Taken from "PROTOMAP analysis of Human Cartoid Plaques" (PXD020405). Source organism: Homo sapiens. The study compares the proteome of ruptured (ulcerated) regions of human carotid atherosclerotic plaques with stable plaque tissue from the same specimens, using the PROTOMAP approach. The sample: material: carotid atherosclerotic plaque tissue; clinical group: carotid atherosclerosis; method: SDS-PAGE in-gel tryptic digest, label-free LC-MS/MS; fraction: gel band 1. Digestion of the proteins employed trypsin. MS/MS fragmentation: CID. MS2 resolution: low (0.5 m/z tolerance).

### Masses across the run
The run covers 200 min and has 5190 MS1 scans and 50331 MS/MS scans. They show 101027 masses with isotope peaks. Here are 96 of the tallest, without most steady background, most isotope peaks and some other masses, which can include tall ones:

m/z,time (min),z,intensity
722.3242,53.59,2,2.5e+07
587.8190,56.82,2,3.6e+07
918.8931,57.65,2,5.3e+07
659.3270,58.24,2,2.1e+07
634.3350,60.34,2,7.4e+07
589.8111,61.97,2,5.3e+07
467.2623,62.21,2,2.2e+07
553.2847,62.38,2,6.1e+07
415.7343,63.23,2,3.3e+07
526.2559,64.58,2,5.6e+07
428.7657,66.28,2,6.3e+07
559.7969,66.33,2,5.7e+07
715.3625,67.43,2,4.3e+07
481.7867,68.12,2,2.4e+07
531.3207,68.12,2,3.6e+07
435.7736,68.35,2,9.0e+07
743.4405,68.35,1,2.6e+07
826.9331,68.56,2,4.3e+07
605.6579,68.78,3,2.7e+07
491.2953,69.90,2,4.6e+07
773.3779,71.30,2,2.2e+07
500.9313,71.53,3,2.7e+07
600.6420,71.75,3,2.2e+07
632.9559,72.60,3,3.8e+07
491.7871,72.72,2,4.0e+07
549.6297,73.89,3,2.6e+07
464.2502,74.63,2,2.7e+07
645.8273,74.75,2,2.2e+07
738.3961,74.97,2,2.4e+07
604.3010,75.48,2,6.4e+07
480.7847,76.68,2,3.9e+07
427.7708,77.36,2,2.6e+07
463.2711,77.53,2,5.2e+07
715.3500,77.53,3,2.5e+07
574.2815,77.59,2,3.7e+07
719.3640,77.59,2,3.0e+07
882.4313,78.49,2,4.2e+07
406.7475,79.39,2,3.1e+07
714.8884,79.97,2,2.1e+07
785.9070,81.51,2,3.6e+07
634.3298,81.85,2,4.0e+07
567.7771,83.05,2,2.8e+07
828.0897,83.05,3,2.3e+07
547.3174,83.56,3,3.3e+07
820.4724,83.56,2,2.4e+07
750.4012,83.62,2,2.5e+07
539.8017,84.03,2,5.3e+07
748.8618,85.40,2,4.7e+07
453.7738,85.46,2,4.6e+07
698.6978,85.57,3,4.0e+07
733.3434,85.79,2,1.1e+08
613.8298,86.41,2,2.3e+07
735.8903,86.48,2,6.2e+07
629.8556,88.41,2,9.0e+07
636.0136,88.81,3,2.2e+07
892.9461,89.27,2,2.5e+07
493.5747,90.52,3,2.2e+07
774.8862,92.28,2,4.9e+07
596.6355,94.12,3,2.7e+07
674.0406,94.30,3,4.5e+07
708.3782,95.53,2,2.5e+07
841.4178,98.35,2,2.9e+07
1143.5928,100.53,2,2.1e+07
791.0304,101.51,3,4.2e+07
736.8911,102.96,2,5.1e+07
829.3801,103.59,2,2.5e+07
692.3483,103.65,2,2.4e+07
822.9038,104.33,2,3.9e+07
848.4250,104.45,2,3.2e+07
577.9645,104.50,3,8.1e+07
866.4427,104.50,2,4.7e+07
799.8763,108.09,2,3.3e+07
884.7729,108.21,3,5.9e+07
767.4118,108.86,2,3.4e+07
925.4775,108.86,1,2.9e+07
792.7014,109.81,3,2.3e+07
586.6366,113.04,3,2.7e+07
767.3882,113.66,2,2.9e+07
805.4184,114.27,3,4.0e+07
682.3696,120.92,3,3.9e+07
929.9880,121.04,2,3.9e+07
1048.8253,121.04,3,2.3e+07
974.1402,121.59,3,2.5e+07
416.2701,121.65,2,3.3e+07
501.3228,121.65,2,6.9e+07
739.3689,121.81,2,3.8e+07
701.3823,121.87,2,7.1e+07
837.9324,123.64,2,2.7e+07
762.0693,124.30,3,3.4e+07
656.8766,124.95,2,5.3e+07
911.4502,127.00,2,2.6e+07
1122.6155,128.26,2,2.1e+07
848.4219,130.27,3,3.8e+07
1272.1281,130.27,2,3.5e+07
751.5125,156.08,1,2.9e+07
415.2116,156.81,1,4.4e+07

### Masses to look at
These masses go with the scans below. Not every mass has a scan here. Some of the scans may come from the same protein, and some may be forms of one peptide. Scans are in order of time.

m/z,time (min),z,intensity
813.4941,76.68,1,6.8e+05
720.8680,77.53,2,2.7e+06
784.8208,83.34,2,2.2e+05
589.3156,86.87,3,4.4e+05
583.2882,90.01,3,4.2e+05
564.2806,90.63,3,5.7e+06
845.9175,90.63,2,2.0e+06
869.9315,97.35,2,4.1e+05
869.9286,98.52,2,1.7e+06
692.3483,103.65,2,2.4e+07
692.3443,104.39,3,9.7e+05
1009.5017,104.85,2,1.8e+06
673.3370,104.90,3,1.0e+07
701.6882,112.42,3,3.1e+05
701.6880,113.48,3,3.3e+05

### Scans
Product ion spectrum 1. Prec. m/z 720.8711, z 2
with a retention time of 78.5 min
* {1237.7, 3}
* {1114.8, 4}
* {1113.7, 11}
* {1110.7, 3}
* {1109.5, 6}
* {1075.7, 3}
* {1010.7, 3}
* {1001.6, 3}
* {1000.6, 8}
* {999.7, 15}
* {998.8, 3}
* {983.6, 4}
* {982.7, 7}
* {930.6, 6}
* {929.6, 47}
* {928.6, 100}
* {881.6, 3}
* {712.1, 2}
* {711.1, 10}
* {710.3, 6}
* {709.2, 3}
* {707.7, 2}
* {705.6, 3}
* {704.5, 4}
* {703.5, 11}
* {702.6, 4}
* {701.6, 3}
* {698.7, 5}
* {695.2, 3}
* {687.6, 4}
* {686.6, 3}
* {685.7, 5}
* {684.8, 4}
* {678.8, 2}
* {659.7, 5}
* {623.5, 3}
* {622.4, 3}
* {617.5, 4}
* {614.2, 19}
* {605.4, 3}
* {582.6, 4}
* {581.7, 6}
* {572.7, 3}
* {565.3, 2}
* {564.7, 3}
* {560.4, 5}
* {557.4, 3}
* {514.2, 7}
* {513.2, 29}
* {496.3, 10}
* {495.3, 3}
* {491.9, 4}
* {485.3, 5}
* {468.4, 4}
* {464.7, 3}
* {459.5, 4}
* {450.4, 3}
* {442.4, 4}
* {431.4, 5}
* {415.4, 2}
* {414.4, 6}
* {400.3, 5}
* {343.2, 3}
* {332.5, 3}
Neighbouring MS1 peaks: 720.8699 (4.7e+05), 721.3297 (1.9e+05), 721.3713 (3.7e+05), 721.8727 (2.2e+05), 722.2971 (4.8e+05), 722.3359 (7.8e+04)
Annotation: 332.5 (y3); 431.4 (y4); 560.4 (y5); 928.6 (y8); 999.7 (y9); 1113.7 (y10); 614.2 (y11 2+); 442.4 (b4); 513.2 (b5); 881.6 (b8); 1010.7 (b9); 1109.5 (b10); 1237.7 (b11); 495.3 (b5-H2O); 496.3 (b5-NH3); 485.3 (a5); 514.2 (b5 isotope); 929.6 (y8 isotope); 1000.6 (y9 isotope); 1110.7 (b10 isotope); 1114.8 (y10 isotope)
Sequences that fit:
  VDINAPD[Carbamidomethyl]VEVQGK - likely
Source protein: Neuroblast differentiation-associated protein AHNAK (AHNAK, Q09666), if the peptide is right

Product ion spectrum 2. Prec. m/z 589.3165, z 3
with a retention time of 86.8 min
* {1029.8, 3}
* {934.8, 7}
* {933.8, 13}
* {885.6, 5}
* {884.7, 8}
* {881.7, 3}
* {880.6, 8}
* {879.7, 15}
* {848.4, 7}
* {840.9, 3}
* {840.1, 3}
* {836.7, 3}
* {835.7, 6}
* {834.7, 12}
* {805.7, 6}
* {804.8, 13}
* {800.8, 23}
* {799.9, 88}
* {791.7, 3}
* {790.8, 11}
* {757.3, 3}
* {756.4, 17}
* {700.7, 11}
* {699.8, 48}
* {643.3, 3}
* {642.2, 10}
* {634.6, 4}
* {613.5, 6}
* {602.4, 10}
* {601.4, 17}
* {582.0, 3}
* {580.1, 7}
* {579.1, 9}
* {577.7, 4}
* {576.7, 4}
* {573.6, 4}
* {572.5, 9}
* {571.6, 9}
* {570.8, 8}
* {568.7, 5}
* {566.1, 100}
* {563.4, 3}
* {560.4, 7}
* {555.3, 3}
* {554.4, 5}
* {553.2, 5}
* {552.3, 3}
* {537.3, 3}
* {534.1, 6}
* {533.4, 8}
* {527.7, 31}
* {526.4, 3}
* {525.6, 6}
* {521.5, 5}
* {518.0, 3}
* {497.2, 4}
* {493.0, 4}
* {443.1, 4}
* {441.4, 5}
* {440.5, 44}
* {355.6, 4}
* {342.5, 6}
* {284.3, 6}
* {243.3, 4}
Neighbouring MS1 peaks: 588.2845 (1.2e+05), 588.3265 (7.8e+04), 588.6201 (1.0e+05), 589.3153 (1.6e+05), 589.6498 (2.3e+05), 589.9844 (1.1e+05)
Annotation: 642.2 (y12 2+); 699.8 (y13 2+); 756.4 (y14 2+); 799.9 (y15 2+); 566.1 (y16 3+); 879.7 (b9); 440.5 (b9 2+); 533.4 (b10 2+ or y15 3+); 880.6 (b9 isotope)
Sequences that fit:
  APSLDIKGPE[Carbamidomethyl]VDVSGPK - possible
  APSLD[Carbamidomethyl]IKGPEVDVSGPK - unlikely
Positional isomers that this scan does not fully resolve.
Source protein: Neuroblast differentiation-associated protein AHNAK (AHNAK, Q09666), if the peptide is right

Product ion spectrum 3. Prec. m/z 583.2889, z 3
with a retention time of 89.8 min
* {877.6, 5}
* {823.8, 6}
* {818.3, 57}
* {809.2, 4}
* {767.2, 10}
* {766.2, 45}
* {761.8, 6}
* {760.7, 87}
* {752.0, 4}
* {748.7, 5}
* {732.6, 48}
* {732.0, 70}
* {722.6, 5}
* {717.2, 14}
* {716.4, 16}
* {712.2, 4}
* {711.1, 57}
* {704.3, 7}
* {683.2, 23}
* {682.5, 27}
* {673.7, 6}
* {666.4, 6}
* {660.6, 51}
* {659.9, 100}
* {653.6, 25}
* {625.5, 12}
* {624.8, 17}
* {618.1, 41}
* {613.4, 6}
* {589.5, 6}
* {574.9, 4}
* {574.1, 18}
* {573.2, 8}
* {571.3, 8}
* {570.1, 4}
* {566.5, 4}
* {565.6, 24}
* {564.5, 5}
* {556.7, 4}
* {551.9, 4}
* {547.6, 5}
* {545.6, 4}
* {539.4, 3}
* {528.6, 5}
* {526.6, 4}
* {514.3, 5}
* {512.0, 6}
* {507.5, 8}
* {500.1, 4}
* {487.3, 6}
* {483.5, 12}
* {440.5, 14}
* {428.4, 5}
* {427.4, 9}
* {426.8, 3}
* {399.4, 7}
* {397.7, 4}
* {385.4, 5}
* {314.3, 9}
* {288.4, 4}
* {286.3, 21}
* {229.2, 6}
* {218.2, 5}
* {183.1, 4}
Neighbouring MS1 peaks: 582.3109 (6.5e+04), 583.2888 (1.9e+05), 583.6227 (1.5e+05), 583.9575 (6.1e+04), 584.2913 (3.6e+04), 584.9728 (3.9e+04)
Annotation: 218.2 (y2); 487.3 (y5); 426.8 (y8 2+); 483.5 (y9 2+); 618.1 (y11 2+); 653.6 (y12 2+); 711.1 (y13 2+); 760.7 (y14 2+); 507.5 (y14 3+); 818.3 (y15 2+); 229.2 (b2); 514.3 (b5); 659.9 (b12 2+); 766.2 (b14 2+)
Sequences that fit:
  IDVDAPD[Carbamidomethyl]IDIHGPDAK - unlikely
  ID[Carbamidomethyl]VDAPDIDIHGPDAK - unlikely
  IDVDAPDIDIH[Carbamidomethyl]GPDAK - unlikely
  IDVDAPDID[Carbamidomethyl]IHGPDAK - unlikely
Positional isomers that this scan does not fully resolve.
Source protein: Neuroblast differentiation-associated protein AHNAK (AHNAK, Q09666), if the peptide is right

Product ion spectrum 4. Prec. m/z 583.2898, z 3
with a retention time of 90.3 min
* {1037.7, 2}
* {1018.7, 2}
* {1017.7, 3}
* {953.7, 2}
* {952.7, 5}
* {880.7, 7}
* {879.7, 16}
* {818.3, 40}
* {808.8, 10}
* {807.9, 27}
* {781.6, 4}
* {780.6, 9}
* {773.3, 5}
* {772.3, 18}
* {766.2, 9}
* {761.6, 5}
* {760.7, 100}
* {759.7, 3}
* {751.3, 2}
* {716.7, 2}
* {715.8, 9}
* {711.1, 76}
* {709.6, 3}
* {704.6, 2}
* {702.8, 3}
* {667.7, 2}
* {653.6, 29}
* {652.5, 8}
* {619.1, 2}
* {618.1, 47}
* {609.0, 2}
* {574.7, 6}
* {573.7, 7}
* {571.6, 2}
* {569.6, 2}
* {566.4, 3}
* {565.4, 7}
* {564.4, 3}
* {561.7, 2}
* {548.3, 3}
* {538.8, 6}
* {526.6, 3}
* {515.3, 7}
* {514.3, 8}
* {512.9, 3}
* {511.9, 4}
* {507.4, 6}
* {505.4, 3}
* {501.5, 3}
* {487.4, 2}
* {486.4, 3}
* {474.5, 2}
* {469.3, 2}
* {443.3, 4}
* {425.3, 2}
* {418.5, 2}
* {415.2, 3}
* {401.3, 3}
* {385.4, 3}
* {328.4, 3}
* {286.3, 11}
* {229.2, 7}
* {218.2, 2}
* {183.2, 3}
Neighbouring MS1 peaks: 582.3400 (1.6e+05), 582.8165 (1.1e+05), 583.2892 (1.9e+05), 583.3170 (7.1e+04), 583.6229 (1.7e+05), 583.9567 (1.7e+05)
Annotation: 218.2 (y2); 511.9 (y9 2+); 618.1 (y11 2+); 653.6 (y12 2+); 711.1 (y13 2+); 760.7 (y14 2+); 818.3 (y15 2+); 229.2 (b2); 328.4 (b3); 443.3 (b4); 514.3 (b5); 766.2 (b14 2+)
Sequences that fit:
  IDVDAPDIDIHGPD[Carbamidomethyl]AK - unlikely
  IDVDAPDIDIH[Carbamidomethyl]GPDAK - unlikely
  IDVDAPDID[Carbamidomethyl]IHGPDAK - unlikely
Positional isomers that this scan does not fully resolve.
Source protein: Neuroblast differentiation-associated protein AHNAK (AHNAK, Q09666), if the peptide is right

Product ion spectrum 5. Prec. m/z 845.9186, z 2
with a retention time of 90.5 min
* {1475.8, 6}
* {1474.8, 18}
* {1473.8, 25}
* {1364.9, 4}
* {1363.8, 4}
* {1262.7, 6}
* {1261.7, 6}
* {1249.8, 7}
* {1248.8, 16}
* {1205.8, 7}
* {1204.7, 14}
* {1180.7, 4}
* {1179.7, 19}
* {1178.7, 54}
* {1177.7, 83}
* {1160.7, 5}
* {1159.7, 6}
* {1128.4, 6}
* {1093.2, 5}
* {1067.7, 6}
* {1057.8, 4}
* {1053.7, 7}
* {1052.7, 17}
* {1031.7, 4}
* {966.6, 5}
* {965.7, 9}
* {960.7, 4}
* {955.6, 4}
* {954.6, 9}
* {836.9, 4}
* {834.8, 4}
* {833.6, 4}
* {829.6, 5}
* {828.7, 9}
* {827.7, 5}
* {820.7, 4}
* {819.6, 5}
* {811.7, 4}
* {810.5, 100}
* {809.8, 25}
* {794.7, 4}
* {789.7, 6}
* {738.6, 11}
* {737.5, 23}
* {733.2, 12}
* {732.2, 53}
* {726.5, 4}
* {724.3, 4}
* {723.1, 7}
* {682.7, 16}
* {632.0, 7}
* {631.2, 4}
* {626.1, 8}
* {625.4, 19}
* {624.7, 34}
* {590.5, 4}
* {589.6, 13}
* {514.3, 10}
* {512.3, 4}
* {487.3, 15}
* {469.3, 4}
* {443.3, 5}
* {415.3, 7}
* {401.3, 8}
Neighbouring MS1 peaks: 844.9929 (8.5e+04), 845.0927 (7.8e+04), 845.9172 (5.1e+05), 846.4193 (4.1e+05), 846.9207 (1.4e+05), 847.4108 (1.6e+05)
Annotation: 487.3 (y5); 737.5 (y7); 965.7 (y9); 1177.7 (y11); 589.6 (y11 2+); 1248.8 (y12); 624.7 (y12 2+); 1363.8 (y13); 682.7 (y13 2+); 732.2 (y14 2+); 789.7 (y15 2+); 443.3 (b4); 514.3 (b5); 726.5 (b7); 954.6 (b9); 1067.7 (b10); 1204.7 (b11); 1261.7 (b12); 1473.8 (b14); 469.3 (y5-H2O); 1159.7 (y11-H2O); 415.3 (a4); 738.6 (y7 isotope); 955.6 (b9 isotope); 966.6 (y9 isotope); 1178.7 (y11 isotope); 1205.8 (b11 isotope); 1249.8 (y12 isotope); 1262.7 (b12 isotope); 1364.9 (y13 isotope); 1474.8 (b14 isotope)
Sequences that fit:
  IDVDAPDIDIHGPDAK - confident
Source protein: Neuroblast differentiation-associated protein AHNAK (AHNAK, Q09666)

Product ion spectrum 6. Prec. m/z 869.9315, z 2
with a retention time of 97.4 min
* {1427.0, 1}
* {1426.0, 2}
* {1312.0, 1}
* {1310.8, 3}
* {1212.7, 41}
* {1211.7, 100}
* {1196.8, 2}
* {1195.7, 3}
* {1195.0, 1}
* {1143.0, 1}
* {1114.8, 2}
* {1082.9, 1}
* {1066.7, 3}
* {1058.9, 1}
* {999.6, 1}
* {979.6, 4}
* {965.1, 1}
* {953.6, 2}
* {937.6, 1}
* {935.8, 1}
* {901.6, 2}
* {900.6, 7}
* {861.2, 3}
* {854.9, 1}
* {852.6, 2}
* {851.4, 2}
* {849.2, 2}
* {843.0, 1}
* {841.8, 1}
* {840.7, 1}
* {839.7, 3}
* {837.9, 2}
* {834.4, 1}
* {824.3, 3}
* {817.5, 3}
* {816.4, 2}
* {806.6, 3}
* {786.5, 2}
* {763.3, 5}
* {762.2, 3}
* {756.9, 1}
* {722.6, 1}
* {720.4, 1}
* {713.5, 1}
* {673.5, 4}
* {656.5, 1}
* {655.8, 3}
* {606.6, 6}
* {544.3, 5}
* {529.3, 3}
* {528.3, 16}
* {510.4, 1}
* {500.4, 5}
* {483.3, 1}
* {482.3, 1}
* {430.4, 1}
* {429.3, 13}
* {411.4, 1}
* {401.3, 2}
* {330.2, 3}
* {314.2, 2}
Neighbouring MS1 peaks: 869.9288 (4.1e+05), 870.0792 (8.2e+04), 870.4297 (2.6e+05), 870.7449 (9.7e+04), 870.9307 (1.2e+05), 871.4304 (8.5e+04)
Annotation: 544.3 (y5); 673.5 (y6); 786.5 (y7); 900.6 (y8); 1114.8 (y10); 1211.7 (y11); 606.6 (y11 2+); 1310.8 (y12); 763.3 (y14 2+); 314.2 (b3); 429.3 (b4); 528.3 (b5); 839.7 (b8); 953.6 (b9); 1066.7 (b10); 1195.7 (b11); 861.2 (p-H2O 2+); 430.4 (b4 isotope); 529.3 (b5 isotope); 840.7 (b8 isotope); 901.6 (y8 isotope); 1196.8 (b11 isotope); 1212.7 (y11 isotope)
Sequences that fit:
  VDVDVPDVNIEGPD[Carbamidomethyl]AK - likely
Source protein: Neuroblast differentiation-associated protein AHNAK (AHNAK, Q09666), if the peptide is right

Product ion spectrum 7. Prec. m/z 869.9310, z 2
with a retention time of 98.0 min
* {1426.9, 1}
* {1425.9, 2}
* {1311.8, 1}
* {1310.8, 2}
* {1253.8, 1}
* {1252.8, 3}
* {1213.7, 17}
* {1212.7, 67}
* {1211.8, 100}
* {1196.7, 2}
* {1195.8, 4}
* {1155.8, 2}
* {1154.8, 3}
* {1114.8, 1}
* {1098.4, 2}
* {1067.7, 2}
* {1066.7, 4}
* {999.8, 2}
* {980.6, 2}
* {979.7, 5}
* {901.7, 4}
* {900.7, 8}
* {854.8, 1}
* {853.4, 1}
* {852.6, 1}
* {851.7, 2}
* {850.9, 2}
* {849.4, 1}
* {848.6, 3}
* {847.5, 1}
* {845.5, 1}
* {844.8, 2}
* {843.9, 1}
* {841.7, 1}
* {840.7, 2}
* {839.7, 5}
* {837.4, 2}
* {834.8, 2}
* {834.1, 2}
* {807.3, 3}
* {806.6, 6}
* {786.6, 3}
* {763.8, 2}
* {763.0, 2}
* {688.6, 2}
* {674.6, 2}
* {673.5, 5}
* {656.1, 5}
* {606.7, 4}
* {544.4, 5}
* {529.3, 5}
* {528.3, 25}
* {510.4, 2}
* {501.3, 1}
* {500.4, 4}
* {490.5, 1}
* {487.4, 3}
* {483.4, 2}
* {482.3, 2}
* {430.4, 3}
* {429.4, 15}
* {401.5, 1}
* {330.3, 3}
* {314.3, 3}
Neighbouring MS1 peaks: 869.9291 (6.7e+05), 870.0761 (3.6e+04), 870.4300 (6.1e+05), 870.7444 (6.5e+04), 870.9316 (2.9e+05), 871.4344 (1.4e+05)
Annotation: 487.4 (y4); 544.4 (y5); 673.5 (y6); 786.6 (y7); 900.7 (y8); 1211.8 (y11); 606.7 (y11 2+); 1310.8 (y12); 656.1 (y12 2+); 763.0 (y14 2+); 314.3 (b3); 429.4 (b4); 528.3 (b5); 839.7 (b8); 1066.7 (b10); 1195.8 (b11); 1252.8 (b12); 430.4 (b4 isotope); 529.3 (b5 isotope); 674.6 (y6 isotope); 840.7 (b8 isotope); 901.7 (y8 isotope); 1067.7 (b10 isotope); 1196.7 (b11 isotope); 1212.7 (y11 isotope); 1253.8 (b12 isotope); 1311.8 (y12 isotope)
Sequences that fit:
  VDVDVPDVNIEGPD[Carbamidomethyl]AK - likely
  VDVDVPDVNIE[Carbamidomethyl]GPDAK - unlikely
Positional isomers that this scan does not fully resolve.
Source protein: Neuroblast differentiation-associated protein AHNAK (AHNAK, Q09666), if the peptide is right

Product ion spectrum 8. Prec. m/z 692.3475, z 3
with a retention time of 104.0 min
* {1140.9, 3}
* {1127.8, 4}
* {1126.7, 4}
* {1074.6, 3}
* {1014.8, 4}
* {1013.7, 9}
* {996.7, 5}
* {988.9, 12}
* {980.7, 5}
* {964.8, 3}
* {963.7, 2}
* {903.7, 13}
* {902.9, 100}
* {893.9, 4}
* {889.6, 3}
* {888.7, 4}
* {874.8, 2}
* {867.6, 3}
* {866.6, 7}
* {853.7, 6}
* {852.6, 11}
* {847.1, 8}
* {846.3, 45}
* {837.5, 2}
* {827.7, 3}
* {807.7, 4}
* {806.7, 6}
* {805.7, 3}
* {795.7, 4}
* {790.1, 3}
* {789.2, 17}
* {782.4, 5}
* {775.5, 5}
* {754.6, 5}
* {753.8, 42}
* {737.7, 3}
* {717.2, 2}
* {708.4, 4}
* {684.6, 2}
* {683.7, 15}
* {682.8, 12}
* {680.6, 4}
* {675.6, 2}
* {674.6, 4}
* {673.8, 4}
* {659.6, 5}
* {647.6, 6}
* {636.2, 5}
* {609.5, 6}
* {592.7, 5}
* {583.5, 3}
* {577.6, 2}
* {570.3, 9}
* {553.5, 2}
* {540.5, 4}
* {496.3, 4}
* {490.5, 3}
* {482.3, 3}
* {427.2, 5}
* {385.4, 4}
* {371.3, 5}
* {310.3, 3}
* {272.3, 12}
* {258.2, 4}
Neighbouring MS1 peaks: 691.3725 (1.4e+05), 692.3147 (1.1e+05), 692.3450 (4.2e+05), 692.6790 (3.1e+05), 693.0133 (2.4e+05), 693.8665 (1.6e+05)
Annotation: 583.5 (y4); 795.7 (y6); 852.6 (y7); 980.7 (y8); 540.5 (y9 2+); 647.6 (y11 2+); 753.8 (y13 2+); 789.2 (y14 2+); 846.3 (y15 2+); 902.9 (y16 2+); 988.9 (y17 2+); 272.3 (b2); 385.4 (b3); 570.3 (b5); 782.4 (b7); 996.7 (b9); 853.7 (y7 isotope)
Sequences that fit:
  VD[Carbamidomethyl]INAPDVDVQGPDWHLK - likely
  [Carbamidomethyl]-VDINAPDVDVQGPDWHLK - unlikely
Positional isomers that this scan does not fully resolve.
Source protein: Neuroblast differentiation-associated protein AHNAK (AHNAK, Q09666)

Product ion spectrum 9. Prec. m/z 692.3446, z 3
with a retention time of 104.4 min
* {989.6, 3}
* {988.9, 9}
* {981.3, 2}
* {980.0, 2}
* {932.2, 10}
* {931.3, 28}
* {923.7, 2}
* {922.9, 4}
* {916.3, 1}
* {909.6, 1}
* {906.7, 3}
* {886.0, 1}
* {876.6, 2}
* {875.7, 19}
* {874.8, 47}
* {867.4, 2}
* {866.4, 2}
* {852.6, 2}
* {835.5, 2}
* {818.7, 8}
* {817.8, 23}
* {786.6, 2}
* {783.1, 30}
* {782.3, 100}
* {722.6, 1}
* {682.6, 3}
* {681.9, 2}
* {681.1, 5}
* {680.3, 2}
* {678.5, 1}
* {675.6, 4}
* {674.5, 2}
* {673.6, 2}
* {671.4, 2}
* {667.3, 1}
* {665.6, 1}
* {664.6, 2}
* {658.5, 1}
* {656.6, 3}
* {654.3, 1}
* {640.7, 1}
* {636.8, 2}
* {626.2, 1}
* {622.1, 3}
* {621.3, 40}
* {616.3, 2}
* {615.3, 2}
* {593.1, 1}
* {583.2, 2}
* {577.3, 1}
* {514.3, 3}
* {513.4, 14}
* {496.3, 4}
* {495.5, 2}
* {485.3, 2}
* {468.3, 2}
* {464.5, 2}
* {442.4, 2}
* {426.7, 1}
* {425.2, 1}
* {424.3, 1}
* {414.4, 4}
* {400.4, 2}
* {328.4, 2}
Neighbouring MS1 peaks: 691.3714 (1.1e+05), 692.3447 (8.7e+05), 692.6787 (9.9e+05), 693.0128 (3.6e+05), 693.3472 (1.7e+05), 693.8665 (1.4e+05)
Annotation: 782.3 (y13 2+); 817.8 (y14 2+); 874.8 (y15 2+); 931.3 (y16 2+); 621.3 (y16 3+); 988.9 (y17 2+); 513.4 (b5); 496.3 (b5-NH3); 485.3 (a5); 514.3 (b5 isotope)
Sequences that fit:
  VDINAPDVD[Carbamidomethyl]VQGPDWHLK - unlikely
  VDINAPDVDVQGPD[Carbamidomethyl]WHLK - unlikely
  VDINAPDVDVQGPDWH[Carbamidomethyl]LK - unlikely
Positional isomers that this scan does not fully resolve.
Source protein: Neuroblast differentiation-associated protein AHNAK (AHNAK, Q09666), if the peptide is right

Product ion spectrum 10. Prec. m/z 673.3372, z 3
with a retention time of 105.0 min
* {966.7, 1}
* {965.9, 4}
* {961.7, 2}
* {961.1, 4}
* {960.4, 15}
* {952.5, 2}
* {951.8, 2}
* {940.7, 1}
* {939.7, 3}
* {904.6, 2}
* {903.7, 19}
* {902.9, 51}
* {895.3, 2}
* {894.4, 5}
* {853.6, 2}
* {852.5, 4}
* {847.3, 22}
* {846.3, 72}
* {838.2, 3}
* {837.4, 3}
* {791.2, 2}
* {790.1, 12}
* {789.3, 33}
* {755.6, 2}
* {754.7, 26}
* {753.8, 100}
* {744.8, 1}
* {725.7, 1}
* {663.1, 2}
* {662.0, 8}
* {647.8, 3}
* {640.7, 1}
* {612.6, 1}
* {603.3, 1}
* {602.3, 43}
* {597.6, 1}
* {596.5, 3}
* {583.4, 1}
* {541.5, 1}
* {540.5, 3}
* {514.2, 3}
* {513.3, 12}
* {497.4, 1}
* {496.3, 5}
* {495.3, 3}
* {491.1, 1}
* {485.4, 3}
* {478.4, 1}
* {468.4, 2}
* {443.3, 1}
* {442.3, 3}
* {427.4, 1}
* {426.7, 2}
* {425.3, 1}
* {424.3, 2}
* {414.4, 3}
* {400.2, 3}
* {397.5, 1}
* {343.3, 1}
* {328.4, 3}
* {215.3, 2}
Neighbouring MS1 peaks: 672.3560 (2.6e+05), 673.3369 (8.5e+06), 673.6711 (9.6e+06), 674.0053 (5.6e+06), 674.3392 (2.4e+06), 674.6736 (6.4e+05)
Annotation: 852.5 (y7); 540.5 (y9 2+); 753.8 (y13 2+); 789.3 (y14 2+); 846.3 (y15 2+); 902.9 (y16 2+); 602.3 (y16 3+); 960.4 (y17 2+); 215.3 (b2); 328.4 (b3); 442.3 (b4); 513.3 (b5); 495.3 (b5-H2O); 496.3 (b5-NH3); 443.3 (b4 isotope); 497.4 (b5-NH3 isotope); 514.2 (b5 isotope); 853.6 (y7 isotope)
Sequences that fit:
  VDINAPDVDVQGPDWHLK - confident
Source protein: Neuroblast differentiation-associated protein AHNAK (AHNAK, Q09666)

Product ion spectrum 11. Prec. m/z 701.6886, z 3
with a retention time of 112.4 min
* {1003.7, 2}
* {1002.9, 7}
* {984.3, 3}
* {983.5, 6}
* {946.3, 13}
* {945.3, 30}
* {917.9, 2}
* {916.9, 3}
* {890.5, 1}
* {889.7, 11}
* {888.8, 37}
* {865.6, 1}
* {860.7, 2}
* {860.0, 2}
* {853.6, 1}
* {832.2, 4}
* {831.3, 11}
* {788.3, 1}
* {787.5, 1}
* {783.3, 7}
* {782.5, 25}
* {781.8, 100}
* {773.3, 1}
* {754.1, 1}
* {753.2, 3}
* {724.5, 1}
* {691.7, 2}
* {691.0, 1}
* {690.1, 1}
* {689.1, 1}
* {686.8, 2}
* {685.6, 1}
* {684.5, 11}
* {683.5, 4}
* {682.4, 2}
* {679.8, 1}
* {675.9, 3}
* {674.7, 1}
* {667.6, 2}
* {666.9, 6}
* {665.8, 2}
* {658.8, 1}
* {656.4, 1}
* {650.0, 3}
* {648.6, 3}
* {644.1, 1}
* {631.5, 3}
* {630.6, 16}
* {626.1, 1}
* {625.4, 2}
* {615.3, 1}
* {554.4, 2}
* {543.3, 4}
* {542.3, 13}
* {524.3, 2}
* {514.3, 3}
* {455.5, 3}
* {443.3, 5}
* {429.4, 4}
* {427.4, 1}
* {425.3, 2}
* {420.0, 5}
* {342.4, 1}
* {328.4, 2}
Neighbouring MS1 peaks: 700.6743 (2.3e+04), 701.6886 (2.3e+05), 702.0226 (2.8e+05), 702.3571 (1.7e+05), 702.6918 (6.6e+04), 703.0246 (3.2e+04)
Annotation: 455.5 (y7 2+); 781.8 (y13 2+); 831.3 (y14 2+); 888.8 (y15 2+); 945.3 (y16 2+); 630.6 (y16 3+); 328.4 (b3); 443.3 (b4); 542.3 (b5); 524.3 (b5-H2O); 514.3 (a5); 543.3 (b5 isotope)
Sequences that fit:
  VDIDVPDVNVQGPDWH[Carbamidomethyl]LK - unlikely
  VDIDVPDVNVQGPD[Carbamidomethyl]WHLK - unlikely
Positional isomers that this scan does not fully resolve.
Source protein: Neuroblast differentiation-associated protein AHNAK (AHNAK, Q09666), if the peptide is right

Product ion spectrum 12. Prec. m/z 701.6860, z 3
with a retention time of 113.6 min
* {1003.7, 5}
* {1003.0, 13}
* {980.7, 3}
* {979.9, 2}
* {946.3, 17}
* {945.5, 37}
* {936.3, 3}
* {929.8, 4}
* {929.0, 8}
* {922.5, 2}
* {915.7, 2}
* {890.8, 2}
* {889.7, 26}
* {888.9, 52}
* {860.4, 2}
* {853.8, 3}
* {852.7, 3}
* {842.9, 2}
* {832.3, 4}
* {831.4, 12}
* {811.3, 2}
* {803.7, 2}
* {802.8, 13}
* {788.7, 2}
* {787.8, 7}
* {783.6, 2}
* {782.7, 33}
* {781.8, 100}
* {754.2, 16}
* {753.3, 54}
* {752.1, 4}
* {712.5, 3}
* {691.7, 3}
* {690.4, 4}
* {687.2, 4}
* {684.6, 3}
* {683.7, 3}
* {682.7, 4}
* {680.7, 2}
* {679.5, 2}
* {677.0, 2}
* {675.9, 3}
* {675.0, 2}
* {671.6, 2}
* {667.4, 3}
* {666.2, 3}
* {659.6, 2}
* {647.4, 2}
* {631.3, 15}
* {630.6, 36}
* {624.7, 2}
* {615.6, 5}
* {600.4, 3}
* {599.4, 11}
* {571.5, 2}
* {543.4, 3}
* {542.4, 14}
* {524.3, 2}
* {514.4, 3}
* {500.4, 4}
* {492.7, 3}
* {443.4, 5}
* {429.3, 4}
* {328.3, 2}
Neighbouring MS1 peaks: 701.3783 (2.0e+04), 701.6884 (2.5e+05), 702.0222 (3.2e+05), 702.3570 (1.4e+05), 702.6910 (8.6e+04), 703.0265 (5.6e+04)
Annotation: none
Sequences that fit: unknown

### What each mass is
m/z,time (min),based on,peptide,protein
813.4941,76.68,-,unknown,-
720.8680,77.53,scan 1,VDINAPD[Carbamidomethyl]VEVQGK (uncertain),"AHNAK, if the peptide is right"
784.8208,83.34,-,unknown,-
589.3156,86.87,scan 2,APSLDIKGPE[Carbamidomethyl]VDVSGPK (only a guess),"AHNAK, if the peptide is right"
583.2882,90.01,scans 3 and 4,IDVDAPD[Carbamidomethyl]IDIHGPDAK (only a guess),"AHNAK, if the peptide is right"
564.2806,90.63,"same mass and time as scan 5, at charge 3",IDVDAPDIDIHGPDAK,AHNAK
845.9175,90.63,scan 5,IDVDAPDIDIHGPDAK,AHNAK
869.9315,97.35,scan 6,VDVDVPDVNIEGPD[Carbamidomethyl]AK (uncertain),"AHNAK, if the peptide is right"
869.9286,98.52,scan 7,VDVDVPDVNIEGPD[Carbamidomethyl]AK (uncertain),"AHNAK, if the peptide is right"
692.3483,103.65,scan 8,VD[Carbamidomethyl]INAPDVDVQGPDWHLK (site uncertain),AHNAK
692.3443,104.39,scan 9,VDINAPDVD[Carbamidomethyl]VQGPDWHLK (only a guess),"AHNAK, if the peptide is right"
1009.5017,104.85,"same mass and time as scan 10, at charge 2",VDINAPDVDVQGPDWHLK,AHNAK
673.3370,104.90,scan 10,VDINAPDVDVQGPDWHLK,AHNAK
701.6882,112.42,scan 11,VDIDVPDVNVQGPDWH[Carbamidomethyl]LK (only a guess),"AHNAK, if the peptide is right"
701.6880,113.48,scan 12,unknown,-

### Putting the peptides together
- Scans 5, 8 and 10: 2 peptides of Neuroblast differentiation-associated protein AHNAK (AHNAK, Q09666). These scans cover residues 3132-3149 and 3260-3275 of its 5890 residues. Scans 1, 2, 3, 4, 6, 7, 9 and 11 may belong here too.